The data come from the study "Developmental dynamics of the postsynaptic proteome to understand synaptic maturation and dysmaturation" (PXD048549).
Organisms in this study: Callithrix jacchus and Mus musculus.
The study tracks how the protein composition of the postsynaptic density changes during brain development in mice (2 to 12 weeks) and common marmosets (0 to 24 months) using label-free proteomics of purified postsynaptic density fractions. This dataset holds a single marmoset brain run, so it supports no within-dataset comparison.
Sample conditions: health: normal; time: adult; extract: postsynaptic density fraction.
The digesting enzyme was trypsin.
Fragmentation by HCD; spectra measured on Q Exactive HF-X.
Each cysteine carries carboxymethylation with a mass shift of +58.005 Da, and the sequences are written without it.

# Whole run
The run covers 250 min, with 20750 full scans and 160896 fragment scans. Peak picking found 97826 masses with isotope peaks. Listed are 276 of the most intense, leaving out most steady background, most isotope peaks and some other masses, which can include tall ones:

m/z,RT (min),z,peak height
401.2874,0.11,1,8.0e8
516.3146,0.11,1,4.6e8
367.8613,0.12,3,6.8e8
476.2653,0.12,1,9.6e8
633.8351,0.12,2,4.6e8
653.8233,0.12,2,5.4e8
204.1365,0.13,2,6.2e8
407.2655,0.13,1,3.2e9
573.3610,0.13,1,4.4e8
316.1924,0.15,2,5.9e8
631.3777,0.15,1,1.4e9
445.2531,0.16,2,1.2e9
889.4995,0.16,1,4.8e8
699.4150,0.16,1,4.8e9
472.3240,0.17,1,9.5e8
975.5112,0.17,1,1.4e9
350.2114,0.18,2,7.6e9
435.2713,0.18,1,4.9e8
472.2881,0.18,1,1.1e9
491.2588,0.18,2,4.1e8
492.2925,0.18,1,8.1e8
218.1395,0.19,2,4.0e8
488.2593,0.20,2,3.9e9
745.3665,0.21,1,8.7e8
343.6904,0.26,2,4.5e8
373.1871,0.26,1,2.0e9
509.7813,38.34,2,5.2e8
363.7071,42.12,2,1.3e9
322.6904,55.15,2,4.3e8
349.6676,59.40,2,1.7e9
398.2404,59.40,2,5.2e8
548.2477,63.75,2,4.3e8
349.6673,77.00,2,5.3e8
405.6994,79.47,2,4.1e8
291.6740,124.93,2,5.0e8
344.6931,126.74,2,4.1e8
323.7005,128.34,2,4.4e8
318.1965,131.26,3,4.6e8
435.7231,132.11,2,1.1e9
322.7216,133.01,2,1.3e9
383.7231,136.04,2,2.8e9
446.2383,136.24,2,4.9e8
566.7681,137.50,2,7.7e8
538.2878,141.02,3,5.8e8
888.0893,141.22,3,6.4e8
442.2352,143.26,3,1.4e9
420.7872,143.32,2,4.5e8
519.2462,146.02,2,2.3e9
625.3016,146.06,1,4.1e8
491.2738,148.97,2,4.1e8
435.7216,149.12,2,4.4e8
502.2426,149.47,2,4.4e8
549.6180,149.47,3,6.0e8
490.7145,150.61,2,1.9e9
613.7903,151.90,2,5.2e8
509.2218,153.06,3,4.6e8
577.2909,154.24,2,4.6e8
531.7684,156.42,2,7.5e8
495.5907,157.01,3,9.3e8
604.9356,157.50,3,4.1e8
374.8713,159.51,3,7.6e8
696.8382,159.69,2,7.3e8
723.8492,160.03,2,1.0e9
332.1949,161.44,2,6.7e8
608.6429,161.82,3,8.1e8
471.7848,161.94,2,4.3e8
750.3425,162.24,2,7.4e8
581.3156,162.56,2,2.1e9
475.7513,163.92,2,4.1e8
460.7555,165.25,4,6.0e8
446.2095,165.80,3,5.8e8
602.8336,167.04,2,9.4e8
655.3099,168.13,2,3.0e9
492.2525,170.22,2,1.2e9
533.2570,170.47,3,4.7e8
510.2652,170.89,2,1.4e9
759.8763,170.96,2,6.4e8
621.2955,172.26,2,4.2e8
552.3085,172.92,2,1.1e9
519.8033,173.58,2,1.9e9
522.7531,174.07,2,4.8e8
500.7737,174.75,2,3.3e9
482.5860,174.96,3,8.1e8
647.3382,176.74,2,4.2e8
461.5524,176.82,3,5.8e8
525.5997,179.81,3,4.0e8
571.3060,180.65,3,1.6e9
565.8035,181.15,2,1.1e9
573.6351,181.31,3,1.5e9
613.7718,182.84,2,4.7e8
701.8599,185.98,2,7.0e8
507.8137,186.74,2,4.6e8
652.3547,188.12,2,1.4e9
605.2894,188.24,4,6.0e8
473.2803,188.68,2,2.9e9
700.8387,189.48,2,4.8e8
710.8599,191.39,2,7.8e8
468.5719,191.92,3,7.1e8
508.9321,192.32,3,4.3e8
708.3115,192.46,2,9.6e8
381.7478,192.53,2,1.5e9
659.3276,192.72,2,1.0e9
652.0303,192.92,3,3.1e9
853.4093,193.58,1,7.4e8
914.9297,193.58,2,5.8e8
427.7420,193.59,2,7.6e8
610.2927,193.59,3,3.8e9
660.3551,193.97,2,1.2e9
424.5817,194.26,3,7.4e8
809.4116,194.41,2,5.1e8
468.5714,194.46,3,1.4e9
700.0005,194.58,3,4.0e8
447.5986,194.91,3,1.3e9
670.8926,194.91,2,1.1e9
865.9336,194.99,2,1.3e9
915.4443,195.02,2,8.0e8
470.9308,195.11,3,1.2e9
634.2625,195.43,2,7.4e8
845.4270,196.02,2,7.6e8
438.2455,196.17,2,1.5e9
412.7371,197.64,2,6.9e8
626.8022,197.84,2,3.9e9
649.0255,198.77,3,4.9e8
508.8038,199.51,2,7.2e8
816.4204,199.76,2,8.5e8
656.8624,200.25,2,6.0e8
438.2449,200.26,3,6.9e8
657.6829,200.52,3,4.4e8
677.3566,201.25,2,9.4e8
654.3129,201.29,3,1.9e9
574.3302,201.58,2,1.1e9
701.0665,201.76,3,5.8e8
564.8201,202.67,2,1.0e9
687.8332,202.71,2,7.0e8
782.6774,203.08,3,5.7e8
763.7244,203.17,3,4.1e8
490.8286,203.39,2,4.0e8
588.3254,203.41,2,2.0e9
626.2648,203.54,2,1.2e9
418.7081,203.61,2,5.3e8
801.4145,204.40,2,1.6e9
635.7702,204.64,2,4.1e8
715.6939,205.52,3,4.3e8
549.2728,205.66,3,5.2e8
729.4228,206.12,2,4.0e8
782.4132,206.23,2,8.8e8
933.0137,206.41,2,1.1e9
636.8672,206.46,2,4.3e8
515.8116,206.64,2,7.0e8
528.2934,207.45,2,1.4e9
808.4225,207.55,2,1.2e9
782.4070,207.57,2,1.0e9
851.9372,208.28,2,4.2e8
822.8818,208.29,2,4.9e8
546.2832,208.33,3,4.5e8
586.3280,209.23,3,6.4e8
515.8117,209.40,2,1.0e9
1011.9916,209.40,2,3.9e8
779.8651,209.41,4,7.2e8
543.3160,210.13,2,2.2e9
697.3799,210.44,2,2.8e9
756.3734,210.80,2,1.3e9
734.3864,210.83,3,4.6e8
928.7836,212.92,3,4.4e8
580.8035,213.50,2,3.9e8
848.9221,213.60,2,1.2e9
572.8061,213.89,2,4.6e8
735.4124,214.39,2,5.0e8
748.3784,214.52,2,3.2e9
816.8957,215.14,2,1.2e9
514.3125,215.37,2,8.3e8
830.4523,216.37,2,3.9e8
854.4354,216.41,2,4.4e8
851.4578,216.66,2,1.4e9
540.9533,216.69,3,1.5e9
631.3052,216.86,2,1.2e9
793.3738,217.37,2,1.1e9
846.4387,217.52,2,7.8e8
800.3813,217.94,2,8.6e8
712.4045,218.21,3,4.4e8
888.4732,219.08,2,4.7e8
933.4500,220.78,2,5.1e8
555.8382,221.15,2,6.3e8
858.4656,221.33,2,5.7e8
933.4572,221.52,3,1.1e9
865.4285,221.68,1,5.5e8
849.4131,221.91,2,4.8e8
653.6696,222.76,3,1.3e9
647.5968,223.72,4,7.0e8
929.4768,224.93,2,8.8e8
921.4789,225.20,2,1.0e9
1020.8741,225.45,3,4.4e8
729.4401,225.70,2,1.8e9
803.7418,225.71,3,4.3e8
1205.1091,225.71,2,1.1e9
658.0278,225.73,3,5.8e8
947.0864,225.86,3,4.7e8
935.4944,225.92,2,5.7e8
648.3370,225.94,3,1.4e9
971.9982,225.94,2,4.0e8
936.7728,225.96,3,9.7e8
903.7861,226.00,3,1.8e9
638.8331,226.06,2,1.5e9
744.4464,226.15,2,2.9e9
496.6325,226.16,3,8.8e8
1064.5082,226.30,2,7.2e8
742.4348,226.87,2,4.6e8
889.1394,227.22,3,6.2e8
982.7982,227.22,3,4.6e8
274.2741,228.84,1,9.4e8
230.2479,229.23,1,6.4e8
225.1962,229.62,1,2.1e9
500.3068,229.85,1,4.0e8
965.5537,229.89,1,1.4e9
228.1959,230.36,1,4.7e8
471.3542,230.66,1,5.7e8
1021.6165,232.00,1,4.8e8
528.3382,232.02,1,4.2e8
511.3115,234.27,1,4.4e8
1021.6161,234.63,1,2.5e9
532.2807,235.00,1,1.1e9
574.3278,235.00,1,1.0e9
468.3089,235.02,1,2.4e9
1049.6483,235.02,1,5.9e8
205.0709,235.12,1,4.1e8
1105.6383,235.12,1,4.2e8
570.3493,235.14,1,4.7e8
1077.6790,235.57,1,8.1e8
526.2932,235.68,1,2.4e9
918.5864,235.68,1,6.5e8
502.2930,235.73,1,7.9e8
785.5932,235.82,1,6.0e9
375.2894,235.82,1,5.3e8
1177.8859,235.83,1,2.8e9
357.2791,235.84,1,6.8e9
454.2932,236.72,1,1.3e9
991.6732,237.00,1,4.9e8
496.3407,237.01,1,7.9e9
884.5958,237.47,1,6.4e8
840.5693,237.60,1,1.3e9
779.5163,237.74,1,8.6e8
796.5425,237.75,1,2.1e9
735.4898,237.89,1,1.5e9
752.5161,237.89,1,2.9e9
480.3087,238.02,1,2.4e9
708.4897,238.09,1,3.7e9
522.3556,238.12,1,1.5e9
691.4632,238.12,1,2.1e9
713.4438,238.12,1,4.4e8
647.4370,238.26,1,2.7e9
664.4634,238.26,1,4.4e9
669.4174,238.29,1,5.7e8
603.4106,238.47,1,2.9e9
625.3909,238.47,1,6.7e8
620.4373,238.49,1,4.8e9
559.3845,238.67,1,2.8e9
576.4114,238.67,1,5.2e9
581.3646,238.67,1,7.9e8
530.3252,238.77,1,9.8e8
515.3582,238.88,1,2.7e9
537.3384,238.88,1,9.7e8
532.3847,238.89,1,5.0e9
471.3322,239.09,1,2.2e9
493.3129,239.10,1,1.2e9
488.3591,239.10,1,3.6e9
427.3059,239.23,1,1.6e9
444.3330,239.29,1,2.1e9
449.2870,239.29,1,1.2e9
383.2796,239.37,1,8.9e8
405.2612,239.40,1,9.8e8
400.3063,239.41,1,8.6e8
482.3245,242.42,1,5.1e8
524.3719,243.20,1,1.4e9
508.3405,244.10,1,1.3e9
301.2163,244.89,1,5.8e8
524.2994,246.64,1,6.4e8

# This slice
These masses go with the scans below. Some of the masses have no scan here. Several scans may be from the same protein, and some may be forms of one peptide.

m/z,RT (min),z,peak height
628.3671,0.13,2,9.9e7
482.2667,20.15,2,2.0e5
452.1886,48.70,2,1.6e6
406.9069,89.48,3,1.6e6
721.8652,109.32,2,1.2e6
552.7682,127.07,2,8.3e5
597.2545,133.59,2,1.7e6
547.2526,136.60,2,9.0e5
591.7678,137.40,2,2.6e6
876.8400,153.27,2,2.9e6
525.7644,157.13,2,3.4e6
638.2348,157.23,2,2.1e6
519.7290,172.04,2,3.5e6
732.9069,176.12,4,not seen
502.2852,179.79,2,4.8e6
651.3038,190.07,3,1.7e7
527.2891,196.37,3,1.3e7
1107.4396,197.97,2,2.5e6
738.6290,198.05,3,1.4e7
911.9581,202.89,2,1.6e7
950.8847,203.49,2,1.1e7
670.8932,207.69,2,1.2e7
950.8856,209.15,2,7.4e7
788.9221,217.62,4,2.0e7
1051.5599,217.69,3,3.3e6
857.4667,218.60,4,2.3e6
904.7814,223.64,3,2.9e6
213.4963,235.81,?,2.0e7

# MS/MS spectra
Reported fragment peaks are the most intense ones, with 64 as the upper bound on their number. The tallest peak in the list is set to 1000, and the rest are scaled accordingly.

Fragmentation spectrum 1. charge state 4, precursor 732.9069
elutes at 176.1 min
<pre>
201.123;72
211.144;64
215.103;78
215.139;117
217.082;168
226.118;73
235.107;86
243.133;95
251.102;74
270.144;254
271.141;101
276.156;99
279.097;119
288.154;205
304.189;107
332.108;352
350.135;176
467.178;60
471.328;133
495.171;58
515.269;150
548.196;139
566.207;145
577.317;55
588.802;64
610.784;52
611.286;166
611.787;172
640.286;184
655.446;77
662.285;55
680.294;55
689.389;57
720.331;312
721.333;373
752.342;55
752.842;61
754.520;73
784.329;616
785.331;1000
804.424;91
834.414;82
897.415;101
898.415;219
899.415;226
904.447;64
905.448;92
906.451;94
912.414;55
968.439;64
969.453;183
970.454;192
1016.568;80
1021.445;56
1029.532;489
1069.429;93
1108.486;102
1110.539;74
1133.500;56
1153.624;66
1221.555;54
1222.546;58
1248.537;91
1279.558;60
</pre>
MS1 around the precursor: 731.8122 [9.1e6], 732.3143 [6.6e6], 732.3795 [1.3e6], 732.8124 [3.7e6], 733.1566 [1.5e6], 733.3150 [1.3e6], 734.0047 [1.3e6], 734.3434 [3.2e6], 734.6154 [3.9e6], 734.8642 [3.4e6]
Interpretation: DVGPPPPPSKPSEPRPSPEPQVAIPVKK at M+1 (0.60); something unlisted (0.40)
Assignments: [(215.10, "b2+"), (471.33, "y4+"), (655.45, "y6+"), (754.52, "y7+")]

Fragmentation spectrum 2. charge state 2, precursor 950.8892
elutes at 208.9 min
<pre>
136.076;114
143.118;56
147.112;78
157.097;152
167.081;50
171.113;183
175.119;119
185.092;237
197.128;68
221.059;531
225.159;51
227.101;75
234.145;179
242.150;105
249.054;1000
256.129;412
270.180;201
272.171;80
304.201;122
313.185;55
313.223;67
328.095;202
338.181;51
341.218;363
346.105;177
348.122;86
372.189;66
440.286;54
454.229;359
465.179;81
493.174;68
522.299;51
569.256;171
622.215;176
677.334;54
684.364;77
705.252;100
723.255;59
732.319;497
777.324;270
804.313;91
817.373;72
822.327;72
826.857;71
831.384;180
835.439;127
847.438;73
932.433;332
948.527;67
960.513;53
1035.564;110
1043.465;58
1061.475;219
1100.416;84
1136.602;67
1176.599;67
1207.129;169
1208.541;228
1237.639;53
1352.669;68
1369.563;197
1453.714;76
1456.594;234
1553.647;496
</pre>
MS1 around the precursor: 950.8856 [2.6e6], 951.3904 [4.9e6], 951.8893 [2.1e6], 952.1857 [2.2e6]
Interpretation: SCVPSCFETVYDGYSK (0.99)
Assignments: [(136.08, "imm. Y"), (147.11, "y1+"), (157.10, "internal PS-CO"), (167.08, "internal PS-H2O"), (185.09, "internal PS"), (197.13, "internal VP"), (221.06, "a2+"), (234.15, "y2+"), (249.05, "b2+"), (328.10, "internal PSC-H2O"), (346.11, "internal PSC"), (348.12, "b3+"), (454.23, "y4+"), (493.17, "internal PSCF"), (569.26, "y5+"), (622.22, "internal PSCFE"), (732.32, "y6+"), (777.32, "y13++"), (826.86, "y14++"), (831.38, "y7+"), (932.43, "y8+"), (1043.47, "y9-H2O+"), (1061.48, "y9+"), (1208.54, "y10+"), (1369.56, "y11+"), (1456.59, "y12+"), (1553.65, "y13+")]
Probable co-eluting peptide: VAVAVPNRPPDAVLTDTTSLNQAALYR (3+, m/z 951.52): b2+ 171.11, y1+ 175.12, b3+ 270.18, y2+ 338.18, b4+ 341.22, b5+ 440.29, y4+ 522.30, y7+ 835.44, y8+ 948.53, y9+ 1035.56, y10+ 1136.60

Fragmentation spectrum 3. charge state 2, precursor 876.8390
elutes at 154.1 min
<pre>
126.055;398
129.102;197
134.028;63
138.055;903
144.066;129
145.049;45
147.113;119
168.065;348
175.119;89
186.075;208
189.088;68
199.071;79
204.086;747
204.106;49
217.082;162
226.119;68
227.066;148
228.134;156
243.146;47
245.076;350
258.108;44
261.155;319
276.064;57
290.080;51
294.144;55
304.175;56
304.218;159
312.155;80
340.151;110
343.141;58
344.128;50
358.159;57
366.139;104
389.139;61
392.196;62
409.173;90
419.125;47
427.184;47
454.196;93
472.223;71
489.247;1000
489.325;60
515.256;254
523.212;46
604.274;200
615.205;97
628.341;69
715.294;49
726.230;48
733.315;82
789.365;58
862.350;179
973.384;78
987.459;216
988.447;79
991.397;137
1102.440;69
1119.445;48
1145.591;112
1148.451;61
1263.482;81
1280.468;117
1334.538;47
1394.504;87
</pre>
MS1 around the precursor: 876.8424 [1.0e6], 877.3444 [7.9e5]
Interpretation: EDLNCQEEEDPMNK at M+1 (0.99)
Assignments: [(129.10, "y1-H2O+"), (147.11, "y1+"), (217.08, "a2+"), (227.07, "b2-H2O+"), (243.15, "y2-H2O+"), (245.08, "b2+"), (261.16, "y2+"), (340.15, "b3-H2O+"), (343.14, "internal PMN"), (344.13, "internal DPM"), (358.16, "b3+"), (392.20, "y3+"), (454.20, "b4-H2O+"), (472.22, "y4-NH3+"), (489.25, "y4+"), (604.27, "y5+"), (615.21, "b5-H2O+"), (715.29, "y6-H2O+"), (733.32, "y6+"), (862.35, "y7+"), (973.38, "y8-H2O+"), (991.40, "y8+"), (1102.44, "y9-NH3+"), (1119.45, "y9+"), (1280.47, "y10+"), (1394.50, "y11+")]

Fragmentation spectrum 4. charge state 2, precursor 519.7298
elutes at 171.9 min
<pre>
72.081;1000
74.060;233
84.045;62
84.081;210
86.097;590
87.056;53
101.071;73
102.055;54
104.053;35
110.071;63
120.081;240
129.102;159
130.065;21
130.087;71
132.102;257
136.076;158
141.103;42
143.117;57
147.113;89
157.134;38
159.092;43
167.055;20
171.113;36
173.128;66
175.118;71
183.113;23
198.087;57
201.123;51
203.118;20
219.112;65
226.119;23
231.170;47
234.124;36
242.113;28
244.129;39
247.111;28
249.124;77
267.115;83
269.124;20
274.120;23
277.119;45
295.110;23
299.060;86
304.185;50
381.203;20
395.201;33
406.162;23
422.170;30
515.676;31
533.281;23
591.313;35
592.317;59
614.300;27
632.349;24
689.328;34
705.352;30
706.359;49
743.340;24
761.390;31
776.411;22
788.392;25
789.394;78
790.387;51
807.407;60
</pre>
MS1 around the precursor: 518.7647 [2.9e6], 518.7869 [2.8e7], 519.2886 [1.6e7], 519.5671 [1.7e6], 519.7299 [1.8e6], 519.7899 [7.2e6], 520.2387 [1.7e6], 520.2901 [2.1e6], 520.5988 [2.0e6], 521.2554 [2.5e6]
Interpretation: (+42.01)-AQEFVNCK (0.85); something unlisted (0.15)
Assignments: [(72.08, "imm. V"), (84.05, "imm. E-H2O"), (84.08, "imm. K-NH3"), (87.06, "imm. N"), (101.07, "imm. Q"), (102.06, "imm. E"), (120.08, "imm. F"), (129.10, "y1-H2O+"), (130.09, "y1-NH3+"), (147.11, "y1+"), (242.11, "b2+"), (422.17, "y3+")]

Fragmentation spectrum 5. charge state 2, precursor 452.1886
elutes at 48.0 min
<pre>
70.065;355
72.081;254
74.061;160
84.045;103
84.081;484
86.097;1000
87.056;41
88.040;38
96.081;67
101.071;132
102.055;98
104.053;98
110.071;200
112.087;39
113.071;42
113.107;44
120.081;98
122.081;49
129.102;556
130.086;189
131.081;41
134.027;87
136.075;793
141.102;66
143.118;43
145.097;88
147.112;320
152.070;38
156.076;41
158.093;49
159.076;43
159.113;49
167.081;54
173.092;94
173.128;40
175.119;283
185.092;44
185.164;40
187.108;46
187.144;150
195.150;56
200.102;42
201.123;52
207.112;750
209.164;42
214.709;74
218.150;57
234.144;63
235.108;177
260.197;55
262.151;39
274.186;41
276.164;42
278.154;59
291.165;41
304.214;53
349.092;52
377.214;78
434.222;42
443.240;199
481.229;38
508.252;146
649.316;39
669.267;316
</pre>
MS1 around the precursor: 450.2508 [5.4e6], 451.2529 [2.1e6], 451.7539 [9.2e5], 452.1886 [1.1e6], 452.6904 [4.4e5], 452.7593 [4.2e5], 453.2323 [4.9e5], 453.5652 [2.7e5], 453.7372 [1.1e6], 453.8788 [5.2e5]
Interpretation: AYCMTTR (0.98)
Assignments: [(74.06, "imm. T"), (104.05, "imm. M"), (112.09, "imm. R-NH3"), (136.08, "imm. Y"), (158.09, "y1-NH3+"), (175.12, "y1+"), (207.11, "a2+"), (235.11, "b2+"), (276.16, "y2+"), (377.21, "y3+"), (508.25, "y4+"), (669.27, "y5+")]

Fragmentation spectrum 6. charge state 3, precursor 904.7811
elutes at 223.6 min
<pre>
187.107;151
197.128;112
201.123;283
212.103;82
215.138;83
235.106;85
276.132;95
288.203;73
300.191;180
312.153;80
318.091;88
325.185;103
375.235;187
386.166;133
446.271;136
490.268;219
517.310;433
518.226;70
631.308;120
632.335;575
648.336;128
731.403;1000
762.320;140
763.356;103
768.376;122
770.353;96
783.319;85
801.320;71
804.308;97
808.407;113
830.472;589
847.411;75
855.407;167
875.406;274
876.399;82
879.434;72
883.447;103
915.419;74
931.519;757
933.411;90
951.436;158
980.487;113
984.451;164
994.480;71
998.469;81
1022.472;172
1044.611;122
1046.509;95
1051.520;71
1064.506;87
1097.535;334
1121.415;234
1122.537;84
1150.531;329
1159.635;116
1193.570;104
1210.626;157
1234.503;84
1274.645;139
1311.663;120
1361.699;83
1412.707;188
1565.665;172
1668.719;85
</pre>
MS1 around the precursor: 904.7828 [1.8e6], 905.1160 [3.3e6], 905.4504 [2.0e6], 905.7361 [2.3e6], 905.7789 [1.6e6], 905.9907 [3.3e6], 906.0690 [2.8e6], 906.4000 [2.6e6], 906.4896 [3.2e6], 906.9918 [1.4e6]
Interpretation: YGISNIDSTIEGTSDDLTVVDAASLR (0.99)
Assignments: [(197.13, "internal TI-H2O"), (201.12, "internal IS"), (215.14, "internal TI"), (288.20, "y2+"), (300.19, "internal TVV"), (318.09, "internal SDD"), (375.24, "y3+"), (446.27, "y4+"), (517.31, "y5+"), (518.23, "b5-NH3+"), (631.31, "b6-NH3+"), (632.34, "y6+"), (648.34, "b6+"), (731.40, "y7+"), (763.36, "b7+"), (830.47, "y8+"), (931.52, "y9+"), (951.44, "b9+"), (1044.61, "y10+"), (1046.51, "b10-H2O+"), (1064.51, "b10+"), (1159.64, "y11+"), (1193.57, "b11+"), (1274.65, "y12+"), (1361.70, "y13+"), (1668.72, "b16+")]

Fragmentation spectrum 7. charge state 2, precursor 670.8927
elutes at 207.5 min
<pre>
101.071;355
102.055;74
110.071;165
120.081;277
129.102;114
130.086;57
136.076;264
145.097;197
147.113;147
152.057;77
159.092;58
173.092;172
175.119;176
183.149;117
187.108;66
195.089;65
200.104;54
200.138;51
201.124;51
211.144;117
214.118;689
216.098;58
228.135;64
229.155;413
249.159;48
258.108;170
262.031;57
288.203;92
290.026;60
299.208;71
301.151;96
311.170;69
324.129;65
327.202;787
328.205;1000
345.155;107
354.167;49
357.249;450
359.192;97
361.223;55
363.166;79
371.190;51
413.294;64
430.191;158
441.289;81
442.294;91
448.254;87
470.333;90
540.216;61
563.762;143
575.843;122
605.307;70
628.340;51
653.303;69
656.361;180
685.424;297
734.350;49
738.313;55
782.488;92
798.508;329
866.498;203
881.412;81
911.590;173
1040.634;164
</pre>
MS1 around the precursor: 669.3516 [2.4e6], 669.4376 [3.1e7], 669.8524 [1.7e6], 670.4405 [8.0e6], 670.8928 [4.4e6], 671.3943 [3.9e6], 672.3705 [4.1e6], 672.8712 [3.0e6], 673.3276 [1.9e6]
Interpretation: TAQEILSQLPIK (0.99)
Assignments: [(101.07, "imm. Q"), (102.06, "imm. E"), (129.10, "y1-H2O+"), (130.09, "y1-NH3+"), (145.10, "a2+"), (147.11, "y1+"), (173.09, "b2+"), (301.15, "b3+"), (357.25, "y3+"), (371.19, "internal QEI"), (430.19, "b4+"), (470.33, "y4+"), (575.84, "y10-H2O++"), (656.36, "b6+"), (685.42, "y6+"), (798.51, "y7+"), (911.59, "y8+"), (1040.63, "y9+")]

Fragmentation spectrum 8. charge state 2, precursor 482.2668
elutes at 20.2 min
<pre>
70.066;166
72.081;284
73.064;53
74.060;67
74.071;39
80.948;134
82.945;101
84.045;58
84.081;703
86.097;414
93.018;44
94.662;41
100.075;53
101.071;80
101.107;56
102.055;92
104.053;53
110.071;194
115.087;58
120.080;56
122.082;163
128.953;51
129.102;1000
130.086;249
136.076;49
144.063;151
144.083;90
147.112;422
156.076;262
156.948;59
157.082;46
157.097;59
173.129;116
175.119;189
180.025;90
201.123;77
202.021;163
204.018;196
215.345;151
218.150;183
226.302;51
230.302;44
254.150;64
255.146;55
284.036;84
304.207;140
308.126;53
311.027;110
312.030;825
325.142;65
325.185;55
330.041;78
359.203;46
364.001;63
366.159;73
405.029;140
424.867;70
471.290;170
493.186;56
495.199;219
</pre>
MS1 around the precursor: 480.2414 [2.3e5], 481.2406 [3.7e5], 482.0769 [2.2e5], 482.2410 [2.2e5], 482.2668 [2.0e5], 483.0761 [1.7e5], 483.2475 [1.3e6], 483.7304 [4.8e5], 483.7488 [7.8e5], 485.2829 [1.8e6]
Interpretation: unknown

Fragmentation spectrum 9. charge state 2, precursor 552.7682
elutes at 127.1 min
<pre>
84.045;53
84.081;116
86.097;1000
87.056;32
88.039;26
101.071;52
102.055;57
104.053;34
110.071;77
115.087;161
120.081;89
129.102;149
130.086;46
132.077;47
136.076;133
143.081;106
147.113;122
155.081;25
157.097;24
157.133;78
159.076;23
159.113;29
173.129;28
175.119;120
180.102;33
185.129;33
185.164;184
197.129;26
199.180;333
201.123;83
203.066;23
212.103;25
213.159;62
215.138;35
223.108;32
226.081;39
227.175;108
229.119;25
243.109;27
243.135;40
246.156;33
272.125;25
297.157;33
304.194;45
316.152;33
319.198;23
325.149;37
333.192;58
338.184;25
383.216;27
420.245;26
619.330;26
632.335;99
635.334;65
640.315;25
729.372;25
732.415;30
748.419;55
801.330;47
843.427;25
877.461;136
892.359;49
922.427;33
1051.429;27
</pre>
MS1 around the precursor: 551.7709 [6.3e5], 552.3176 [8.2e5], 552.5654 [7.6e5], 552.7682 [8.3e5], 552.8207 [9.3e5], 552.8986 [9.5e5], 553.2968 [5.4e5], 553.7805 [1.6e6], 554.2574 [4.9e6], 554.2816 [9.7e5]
Interpretation: no confident match

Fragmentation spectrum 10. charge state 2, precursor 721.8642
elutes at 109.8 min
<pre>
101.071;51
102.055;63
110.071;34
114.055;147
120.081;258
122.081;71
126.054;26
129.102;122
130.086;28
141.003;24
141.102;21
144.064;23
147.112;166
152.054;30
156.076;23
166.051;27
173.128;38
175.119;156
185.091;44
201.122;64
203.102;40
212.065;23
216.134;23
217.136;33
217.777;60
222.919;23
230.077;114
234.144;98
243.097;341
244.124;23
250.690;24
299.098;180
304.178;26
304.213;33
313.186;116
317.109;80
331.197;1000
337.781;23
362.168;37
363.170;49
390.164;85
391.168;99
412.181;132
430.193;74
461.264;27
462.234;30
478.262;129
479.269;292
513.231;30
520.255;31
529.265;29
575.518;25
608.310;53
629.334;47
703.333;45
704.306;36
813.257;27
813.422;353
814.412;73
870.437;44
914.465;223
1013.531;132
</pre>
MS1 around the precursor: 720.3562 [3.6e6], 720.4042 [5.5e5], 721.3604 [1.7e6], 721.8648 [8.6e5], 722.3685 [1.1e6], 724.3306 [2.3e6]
Interpretation: NDSLVTPSPQQTR (0.99)
Assignments: [(101.07, "imm. Q"), (175.12, "y1+"), (212.07, "b2-H2O+"), (230.08, "b2+"), (299.10, "b3-H2O+"), (317.11, "b3+"), (412.18, "b4-H2O+"), (430.19, "b4+"), (529.27, "b5+"), (629.33, "y5+"), (813.42, "y7+"), (914.47, "y8+"), (1013.53, "y9+")]

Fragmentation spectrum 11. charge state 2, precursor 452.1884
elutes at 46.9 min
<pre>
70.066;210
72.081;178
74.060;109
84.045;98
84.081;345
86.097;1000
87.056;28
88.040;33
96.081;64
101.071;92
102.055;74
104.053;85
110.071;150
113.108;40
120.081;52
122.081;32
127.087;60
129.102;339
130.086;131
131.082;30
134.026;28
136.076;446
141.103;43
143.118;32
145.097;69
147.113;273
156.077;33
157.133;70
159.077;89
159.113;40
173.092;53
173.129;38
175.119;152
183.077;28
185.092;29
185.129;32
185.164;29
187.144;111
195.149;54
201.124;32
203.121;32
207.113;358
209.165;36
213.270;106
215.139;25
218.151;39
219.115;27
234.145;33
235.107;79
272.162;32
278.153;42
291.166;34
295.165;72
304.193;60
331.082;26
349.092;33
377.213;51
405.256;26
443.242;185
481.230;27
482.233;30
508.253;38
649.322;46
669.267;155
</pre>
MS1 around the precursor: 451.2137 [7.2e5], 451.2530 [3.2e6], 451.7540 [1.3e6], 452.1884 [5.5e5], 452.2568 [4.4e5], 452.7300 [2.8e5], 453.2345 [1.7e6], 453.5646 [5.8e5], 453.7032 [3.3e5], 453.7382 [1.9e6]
Interpretation: AYCMTTR (0.45); something unlisted (0.55)
Assignments: [(74.06, "imm. T"), (104.05, "imm. M"), (136.08, "imm. Y"), (175.12, "y1+"), (207.11, "a2+"), (235.11, "b2+"), (377.21, "y3+"), (508.25, "y4+"), (669.27, "y5+")]

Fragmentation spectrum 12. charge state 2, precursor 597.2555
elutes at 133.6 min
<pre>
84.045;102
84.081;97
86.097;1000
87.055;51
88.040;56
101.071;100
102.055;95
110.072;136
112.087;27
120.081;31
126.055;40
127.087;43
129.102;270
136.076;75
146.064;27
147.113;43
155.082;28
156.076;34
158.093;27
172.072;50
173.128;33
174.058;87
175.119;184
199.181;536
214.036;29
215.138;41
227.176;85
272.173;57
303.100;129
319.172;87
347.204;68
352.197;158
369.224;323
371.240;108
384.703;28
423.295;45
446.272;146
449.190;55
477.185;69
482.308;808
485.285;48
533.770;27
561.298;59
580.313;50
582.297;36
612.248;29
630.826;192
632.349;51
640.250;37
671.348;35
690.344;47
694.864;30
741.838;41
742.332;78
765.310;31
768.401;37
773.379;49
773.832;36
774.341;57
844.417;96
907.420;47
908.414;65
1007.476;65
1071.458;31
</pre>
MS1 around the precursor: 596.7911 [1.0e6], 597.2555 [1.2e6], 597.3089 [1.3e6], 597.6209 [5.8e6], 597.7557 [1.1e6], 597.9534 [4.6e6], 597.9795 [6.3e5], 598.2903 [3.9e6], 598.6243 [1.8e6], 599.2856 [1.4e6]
Interpretation: NGDNCFNPVR (0.90)
Assignments: [(87.06, "a1+"), (88.04, "imm. D"), (112.09, "imm. R-NH3"), (120.08, "imm. F"), (158.09, "y1-NH3+"), (172.07, "b2+"), (175.12, "y1+"), (371.24, "y3+"), (485.29, "y4+"), (632.35, "y5+"), (907.42, "y7+")]

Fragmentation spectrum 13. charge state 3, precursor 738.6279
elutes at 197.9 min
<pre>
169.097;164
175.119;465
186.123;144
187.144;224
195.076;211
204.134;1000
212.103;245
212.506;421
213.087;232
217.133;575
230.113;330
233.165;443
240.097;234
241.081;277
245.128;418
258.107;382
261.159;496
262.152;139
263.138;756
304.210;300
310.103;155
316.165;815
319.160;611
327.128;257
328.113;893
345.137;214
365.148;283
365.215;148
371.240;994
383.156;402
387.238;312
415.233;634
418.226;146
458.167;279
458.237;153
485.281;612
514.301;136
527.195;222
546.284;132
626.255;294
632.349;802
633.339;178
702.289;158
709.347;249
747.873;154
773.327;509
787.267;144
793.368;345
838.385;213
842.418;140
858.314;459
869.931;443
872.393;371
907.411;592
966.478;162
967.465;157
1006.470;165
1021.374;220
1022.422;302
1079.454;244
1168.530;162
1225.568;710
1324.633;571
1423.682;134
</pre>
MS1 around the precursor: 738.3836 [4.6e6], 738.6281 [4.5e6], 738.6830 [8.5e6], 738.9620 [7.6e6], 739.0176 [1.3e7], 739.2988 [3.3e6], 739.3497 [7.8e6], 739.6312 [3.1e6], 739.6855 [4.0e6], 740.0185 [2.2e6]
Compared with scan 12, this peptide measures about 1020.37 Da heavier. Shared peaks include that scan's y1+, y3+, y4+, y5+ and y7+.
Interpretation: LDCHVCAYNGDNCFNPVR (0.99)
Assignments: [(175.12, "y1+"), (186.12, "y3++"), (371.24, "y3+"), (458.24, "internal FNPV"), (485.28, "y4+"), (527.20, "b4+"), (626.26, "b5+"), (632.35, "y5+"), (787.27, "b6+"), (793.37, "y6+"), (858.31, "b7+"), (907.41, "y7+"), (1021.37, "b8+"), (1022.42, "y8+"), (1079.45, "y9+")]

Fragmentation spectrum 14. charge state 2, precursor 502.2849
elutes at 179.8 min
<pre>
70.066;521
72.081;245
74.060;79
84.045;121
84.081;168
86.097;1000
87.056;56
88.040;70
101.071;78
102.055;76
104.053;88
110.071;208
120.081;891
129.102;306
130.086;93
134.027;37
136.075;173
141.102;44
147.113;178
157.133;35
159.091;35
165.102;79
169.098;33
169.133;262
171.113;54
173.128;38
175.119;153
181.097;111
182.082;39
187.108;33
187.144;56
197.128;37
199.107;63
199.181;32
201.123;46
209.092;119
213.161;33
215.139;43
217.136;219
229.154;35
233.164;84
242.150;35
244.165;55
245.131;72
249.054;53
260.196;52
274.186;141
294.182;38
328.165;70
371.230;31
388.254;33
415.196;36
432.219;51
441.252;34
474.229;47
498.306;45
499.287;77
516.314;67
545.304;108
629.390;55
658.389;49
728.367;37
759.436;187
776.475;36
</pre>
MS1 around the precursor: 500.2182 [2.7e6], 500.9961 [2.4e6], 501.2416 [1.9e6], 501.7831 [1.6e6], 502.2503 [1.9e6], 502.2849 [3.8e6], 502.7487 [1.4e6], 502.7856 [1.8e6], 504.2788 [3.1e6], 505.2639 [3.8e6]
Interpretation: LMTLLQER (0.99)
Assignments: [(74.06, "imm. T"), (84.05, "imm. E-H2O"), (86.10, "imm. L/I"), (101.07, "imm. Q"), (102.06, "imm. E"), (104.05, "imm. M"), (175.12, "y1+"), (217.14, "a2+"), (245.13, "b2+"), (328.17, "b3-H2O+"), (415.20, "y3-NH3+"), (432.22, "y3+"), (441.25, "b4-H2O+"), (545.30, "y4+"), (658.39, "y5+"), (759.44, "y6+")]

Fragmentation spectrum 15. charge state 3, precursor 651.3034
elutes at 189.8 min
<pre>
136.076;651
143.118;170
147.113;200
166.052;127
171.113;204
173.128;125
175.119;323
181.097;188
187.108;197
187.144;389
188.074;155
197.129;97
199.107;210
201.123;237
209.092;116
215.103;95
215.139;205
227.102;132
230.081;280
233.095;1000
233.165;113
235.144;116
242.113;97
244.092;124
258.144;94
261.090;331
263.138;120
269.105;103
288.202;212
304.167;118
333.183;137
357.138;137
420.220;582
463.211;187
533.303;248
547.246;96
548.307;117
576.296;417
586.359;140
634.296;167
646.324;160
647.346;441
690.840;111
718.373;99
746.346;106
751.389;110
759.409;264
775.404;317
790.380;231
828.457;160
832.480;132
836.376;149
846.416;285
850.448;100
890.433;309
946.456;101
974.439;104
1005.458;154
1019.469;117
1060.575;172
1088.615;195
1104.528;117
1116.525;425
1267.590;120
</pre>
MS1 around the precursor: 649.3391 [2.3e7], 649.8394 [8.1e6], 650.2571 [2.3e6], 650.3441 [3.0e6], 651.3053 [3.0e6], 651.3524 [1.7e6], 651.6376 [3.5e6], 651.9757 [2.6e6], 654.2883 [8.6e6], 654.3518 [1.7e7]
Interpretation: VCPPHMLPEDGANLSSAR (0.99)
Assignments: [(175.12, "y1+"), (233.10, "a2+"), (244.09, "internal DGA"), (261.09, "b2+"), (420.22, "y4+"), (463.21, "internal PPHM"), (533.30, "y5+"), (576.30, "internal PPHML"), (647.35, "y6+"), (775.40, "y8+"), (836.38, "b7+"), (846.42, "y16++"), (890.43, "y9+"), (1019.47, "y10+"), (1116.53, "y11+")]

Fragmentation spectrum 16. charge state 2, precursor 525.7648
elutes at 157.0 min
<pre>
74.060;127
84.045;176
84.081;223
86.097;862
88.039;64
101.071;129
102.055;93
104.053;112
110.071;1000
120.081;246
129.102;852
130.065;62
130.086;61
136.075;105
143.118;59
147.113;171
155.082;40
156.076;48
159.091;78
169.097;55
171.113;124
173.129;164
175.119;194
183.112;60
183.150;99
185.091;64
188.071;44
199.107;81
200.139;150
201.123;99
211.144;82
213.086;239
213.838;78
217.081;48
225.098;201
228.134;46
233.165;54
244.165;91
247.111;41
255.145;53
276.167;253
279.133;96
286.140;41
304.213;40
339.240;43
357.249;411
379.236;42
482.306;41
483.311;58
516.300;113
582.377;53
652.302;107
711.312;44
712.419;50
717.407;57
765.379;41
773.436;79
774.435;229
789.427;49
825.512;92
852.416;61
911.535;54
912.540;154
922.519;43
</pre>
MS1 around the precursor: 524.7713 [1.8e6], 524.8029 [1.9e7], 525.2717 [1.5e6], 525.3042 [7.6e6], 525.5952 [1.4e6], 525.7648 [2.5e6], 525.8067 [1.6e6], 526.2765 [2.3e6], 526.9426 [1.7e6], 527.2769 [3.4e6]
Interpretation: TPSLGFGDTR (0.99)
Assignments: [(74.06, "a1+"), (86.10, "imm. L/I"), (88.04, "imm. D"), (120.08, "imm. F"), (171.11, "a2+"), (175.12, "y1+"), (199.11, "b2+"), (276.17, "y2+"), (286.14, "b3+"), (652.30, "y6+"), (765.38, "y7+"), (852.42, "y8+")]

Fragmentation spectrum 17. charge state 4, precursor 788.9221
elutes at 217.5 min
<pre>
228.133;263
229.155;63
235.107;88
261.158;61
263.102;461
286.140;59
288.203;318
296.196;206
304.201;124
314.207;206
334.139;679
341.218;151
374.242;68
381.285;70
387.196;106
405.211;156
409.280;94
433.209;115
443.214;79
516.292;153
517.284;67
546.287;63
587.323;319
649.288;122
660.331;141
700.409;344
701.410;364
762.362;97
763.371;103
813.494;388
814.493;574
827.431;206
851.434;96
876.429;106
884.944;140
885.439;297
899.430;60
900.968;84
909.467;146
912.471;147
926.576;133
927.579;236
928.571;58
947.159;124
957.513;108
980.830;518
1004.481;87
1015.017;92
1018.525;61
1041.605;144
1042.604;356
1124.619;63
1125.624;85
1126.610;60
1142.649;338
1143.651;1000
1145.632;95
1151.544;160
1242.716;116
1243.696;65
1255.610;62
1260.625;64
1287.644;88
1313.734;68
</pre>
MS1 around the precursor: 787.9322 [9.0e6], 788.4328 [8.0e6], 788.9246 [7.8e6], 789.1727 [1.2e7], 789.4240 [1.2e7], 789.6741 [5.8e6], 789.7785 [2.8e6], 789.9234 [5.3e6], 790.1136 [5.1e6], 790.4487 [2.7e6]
Interpretation: VLTLSERPLDFLDLERPATTPQNEEIR (0.90)
Assignments: [(288.20, "y2+"), (296.20, "b3-H2O+"), (314.21, "b3+"), (409.28, "b4-H2O+"), (546.29, "y4+"), (660.33, "y5+"), (827.43, "y14++"), (876.43, "y15-NH3++"), (884.94, "y15++"), (885.44, "y7+"), (909.47, "y23+++"), (947.16, "y24+++"), (980.83, "y25+++"), (1015.02, "y17++"), (1018.53, "y26+++"), (1124.62, "b10+"), (1125.62, "b10+ isotope"), (1255.61, "y11+")]

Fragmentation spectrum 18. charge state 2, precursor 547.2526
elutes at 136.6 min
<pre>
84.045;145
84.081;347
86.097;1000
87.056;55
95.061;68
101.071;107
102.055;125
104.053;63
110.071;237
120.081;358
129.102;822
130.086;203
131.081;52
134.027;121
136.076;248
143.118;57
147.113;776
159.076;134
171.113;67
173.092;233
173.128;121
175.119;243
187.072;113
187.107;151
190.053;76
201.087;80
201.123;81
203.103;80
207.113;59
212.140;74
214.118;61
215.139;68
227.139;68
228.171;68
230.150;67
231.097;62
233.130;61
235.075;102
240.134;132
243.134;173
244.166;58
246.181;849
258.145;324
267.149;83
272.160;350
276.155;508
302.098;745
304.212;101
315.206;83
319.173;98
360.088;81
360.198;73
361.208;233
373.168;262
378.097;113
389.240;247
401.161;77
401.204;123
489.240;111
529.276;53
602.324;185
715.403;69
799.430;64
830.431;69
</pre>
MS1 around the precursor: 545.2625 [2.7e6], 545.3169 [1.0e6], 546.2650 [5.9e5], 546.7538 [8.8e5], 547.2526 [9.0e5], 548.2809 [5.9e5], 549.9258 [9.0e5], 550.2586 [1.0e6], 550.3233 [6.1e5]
Interpretation: CTDILEQGR at M+1 (0.85); something unlisted (0.15)
Assignments: [(84.05, "imm. E-H2O"), (86.10, "imm. L/I"), (101.07, "imm. Q"), (102.06, "imm. E"), (134.03, "a1+"), (175.12, "y1+"), (235.08, "a2+"), (360.09, "b3-H2O+"), (360.20, "y3+"), (378.10, "b3+"), (489.24, "y4+"), (602.32, "y5+"), (715.40, "y6+"), (830.43, "y7+")]

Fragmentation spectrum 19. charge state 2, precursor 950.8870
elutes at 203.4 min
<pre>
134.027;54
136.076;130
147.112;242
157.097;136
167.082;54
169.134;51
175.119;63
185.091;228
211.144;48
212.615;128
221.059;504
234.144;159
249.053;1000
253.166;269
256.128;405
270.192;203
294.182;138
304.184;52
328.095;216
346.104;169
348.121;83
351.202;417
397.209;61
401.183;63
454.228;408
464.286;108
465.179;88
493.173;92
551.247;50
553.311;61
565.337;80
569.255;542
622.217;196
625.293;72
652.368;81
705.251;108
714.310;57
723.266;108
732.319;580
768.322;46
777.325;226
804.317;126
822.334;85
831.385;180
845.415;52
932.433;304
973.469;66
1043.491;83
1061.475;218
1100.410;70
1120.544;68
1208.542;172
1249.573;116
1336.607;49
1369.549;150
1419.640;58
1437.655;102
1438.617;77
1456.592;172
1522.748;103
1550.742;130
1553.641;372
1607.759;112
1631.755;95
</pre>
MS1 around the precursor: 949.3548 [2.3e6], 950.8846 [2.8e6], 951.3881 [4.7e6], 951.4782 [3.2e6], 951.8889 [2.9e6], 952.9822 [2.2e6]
Same precursor as scan 2, but 6 min earlier. Recurring here: that scan's y7+, y8+, y9+, y10+, y11+, y12+, y13+ and y13++.
Interpretation: SCVPSCFETVYDGYSK (0.99)
Assignments: [(136.08, "imm. Y"), (147.11, "y1+"), (157.10, "internal PS-CO"), (167.08, "internal PS-H2O"), (185.09, "internal PS"), (221.06, "a2+"), (234.14, "y2+"), (249.05, "b2+"), (328.10, "internal PSC-H2O"), (346.10, "internal PSC"), (348.12, "b3+"), (397.21, "y3+"), (454.23, "y4+"), (493.17, "internal PSCF"), (551.25, "y5-H2O+"), (569.26, "y5+"), (622.22, "internal PSCFE"), (714.31, "y6-H2O+"), (723.27, "internal PSCFET"), (732.32, "y6+"), (768.32, "y13-H2O++"), (777.33, "y13++"), (831.39, "y7+"), (932.43, "y8+"), (1061.48, "y9+"), (1208.54, "y10+"), (1369.55, "y11+"), (1456.59, "y12+"), (1553.64, "y13+")]
Probable co-eluting peptide: IRPGEYEQFESTIGFK (2+, m/z 950.98): b2+ 270.19, y2+ 294.18, y3+ 351.20, y4+ 464.29, b5+ 553.31, y6+ 652.37, b7+ 845.42, b8+ 973.47, b9+ 1120.54, b10+ 1249.57, b11+ 1336.61, b12+ 1437.66, b13+ 1550.74, b14+ 1607.76, y14+ 1631.76

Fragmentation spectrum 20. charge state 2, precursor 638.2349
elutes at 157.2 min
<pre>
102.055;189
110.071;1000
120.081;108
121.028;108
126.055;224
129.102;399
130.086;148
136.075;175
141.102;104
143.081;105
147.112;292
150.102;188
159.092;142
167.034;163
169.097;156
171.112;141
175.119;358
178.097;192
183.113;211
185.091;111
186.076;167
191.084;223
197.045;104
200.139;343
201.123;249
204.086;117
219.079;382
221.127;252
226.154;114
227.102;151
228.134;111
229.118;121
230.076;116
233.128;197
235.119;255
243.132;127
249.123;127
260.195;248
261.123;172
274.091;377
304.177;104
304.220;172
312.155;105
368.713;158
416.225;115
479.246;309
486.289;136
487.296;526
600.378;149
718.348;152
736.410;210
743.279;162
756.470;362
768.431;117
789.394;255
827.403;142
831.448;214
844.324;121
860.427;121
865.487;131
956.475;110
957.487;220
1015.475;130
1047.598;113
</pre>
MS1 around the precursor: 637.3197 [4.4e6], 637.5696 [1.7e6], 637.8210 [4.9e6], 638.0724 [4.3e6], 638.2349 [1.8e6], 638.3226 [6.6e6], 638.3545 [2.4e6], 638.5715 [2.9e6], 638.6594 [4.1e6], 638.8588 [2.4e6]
Interpretation: DNDSTCVFCR (0.90)
Assignments: [(120.08, "imm. F"), (175.12, "y1+"), (230.08, "b2+"), (743.28, "y5+"), (844.32, "y6+")]

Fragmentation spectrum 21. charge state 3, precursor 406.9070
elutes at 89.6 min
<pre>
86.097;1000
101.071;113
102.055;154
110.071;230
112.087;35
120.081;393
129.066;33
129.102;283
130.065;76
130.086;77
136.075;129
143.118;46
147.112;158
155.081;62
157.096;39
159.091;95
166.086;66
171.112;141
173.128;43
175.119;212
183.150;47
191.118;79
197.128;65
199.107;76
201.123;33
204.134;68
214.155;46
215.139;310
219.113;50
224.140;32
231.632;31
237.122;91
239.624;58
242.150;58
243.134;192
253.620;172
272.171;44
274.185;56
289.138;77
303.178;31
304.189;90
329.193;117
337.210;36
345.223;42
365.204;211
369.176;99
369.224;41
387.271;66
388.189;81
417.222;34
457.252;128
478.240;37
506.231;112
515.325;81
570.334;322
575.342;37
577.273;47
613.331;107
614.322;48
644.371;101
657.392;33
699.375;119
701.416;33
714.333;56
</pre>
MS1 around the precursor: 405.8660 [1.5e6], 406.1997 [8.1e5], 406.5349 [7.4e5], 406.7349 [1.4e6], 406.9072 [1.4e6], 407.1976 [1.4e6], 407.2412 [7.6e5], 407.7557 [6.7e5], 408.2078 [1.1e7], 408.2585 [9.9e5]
Interpretation: RHAPLEQLVR (0.99)
Assignments: [(86.10, "imm. L/I"), (101.07, "imm. Q"), (102.06, "imm. E"), (110.07, "imm. H"), (112.09, "imm. R-NH3"), (175.12, "y1+"), (231.63, "b4++"), (274.19, "y2+"), (337.21, "a3+"), (365.20, "b3+"), (387.27, "y3+"), (515.33, "y4+"), (575.34, "b5+"), (644.37, "y5+")]

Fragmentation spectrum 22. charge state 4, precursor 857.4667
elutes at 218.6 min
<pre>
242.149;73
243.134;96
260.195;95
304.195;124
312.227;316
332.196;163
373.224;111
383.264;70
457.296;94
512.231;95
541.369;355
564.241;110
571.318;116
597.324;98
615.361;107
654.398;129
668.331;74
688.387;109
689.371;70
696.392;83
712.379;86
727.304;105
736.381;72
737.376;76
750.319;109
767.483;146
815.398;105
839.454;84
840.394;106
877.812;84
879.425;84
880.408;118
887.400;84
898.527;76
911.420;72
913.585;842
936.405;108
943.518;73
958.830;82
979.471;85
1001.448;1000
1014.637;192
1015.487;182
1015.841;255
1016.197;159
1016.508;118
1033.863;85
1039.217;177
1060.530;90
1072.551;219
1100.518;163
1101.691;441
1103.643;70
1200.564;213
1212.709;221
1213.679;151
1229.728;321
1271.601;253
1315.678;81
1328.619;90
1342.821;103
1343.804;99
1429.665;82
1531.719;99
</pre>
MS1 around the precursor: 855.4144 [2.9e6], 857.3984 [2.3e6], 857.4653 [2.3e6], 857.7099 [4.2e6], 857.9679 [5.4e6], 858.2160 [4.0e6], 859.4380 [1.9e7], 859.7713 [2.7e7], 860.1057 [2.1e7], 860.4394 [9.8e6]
Interpretation: IVVAGNNEDASFSRPADLDLIQSTPFKPLALK (0.90)
Assignments: [(260.20, "y2+"), (312.23, "b3+"), (373.22, "internal PFK"), (383.26, "b4+"), (457.30, "y8++"), (512.23, "internal PADLD"), (541.37, "y5+"), (615.36, "y11++"), (654.40, "internal PFKPLA"), (913.59, "y8+"), (1014.64, "y9+"), (1039.22, "y29+++"), (1200.56, "b12-NH3+"), (1212.71, "y11-NH3+"), (1213.68, "y22-H2O++"), (1229.73, "y11+"), (1342.82, "y12+")]

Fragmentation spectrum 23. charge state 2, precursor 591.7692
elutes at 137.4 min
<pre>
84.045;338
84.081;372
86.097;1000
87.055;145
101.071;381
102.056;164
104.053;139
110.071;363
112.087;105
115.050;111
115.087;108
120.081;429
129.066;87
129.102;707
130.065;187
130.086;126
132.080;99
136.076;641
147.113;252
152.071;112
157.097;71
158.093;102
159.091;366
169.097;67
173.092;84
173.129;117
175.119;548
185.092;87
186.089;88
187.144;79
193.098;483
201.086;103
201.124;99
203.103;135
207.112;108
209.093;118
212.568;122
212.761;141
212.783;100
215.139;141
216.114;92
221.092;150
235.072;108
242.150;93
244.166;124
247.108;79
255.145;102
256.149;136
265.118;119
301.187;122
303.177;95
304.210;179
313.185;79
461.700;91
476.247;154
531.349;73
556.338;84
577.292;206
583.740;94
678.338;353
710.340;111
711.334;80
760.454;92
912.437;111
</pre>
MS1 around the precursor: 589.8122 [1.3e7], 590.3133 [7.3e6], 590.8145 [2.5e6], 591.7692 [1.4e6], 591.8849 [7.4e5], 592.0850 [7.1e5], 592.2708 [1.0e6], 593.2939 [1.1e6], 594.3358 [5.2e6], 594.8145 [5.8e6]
Interpretation: unassigned

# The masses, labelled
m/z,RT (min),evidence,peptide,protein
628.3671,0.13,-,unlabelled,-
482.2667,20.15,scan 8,unlabelled,-
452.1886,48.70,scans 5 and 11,AYCMTTR,LYNX1
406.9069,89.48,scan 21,RHAPLEQLVR,Numbl
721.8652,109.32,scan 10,NDSLVTPSPQQTR,MFF
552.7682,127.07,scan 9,unlabelled,-
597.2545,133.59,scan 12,NGDNCFNPVR,LYNX1
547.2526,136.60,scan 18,CTDILEQGR at M+1,SPECC1
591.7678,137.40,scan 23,unlabelled,-
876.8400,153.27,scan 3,EDLNCQEEEDPMNK at M+1,EIF3G
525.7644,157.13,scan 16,TPSLGFGDTR,SPECC1
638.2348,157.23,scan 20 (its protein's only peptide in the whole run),DNDSTCVFCR,HINT3 (rests on one peptide)
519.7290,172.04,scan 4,(+42.01)-AQEFVNCK,GLRX
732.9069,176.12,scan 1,DVGPPPPPSKPSEPRPSPEPQVAIPVKK at M+1 (uncertain),"PDHX, if the peptide is right"
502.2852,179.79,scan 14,LMTLLQER,SPECC1
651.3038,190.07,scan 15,VCPPHMLPEDGANLSSAR,MFF
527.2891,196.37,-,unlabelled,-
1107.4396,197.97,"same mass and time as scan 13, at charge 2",LDCHVCAYNGDNCFNPVR,LYNX1
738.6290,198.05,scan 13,LDCHVCAYNGDNCFNPVR,LYNX1
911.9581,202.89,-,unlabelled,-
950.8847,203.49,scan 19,SCVPSCFETVYDGYSK,LYNX1
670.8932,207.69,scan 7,TAQEILSQLPIK,GLRX
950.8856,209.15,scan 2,SCVPSCFETVYDGYSK,LYNX1
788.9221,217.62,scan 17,VLTLSERPLDFLDLERPATTPQNEEIR,MFF
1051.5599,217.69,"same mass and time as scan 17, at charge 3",VLTLSERPLDFLDLERPATTPQNEEIR,MFF
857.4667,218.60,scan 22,IVVAGNNEDASFSRPADLDLIQSTPFKPLALK,MFF
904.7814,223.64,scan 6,YGISNIDSTIEGTSDDLTVVDAASLR,MFF
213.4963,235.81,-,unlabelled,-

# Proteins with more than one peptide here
- Scans 2, 5, 12, 13 and 19: 4 peptides of Ly-6/neurotoxin-like protein 1 (LYNX1, A0A8I3WF27). These scans cover residues 85-102, 108-114 and 127-142 of its 180 residues. Scan 11 may belong here too.
- Scans 4 and 7: 2 peptides of Glutaredoxin-1 (GLRX, F7HFZ7). These scans cover residues 2-9 and 28-39 of its 106 residues.
- Scans 6, 10, 15, 17 and 22: 5 peptides of Mitochondrial fission factor (MFF, F7I7Q9). These scans cover residues 83-114, 119-145, 170-200 and 258-283 of its 328 residues.
- Scans 14, 16 and 18: 3 peptides of Sperm antigen with calponin homology and coiled-coil domains 1 (SPECC1, F7INP3). These scans cover residues 443-450, 470-478 and 921-930 of its 1098 residues.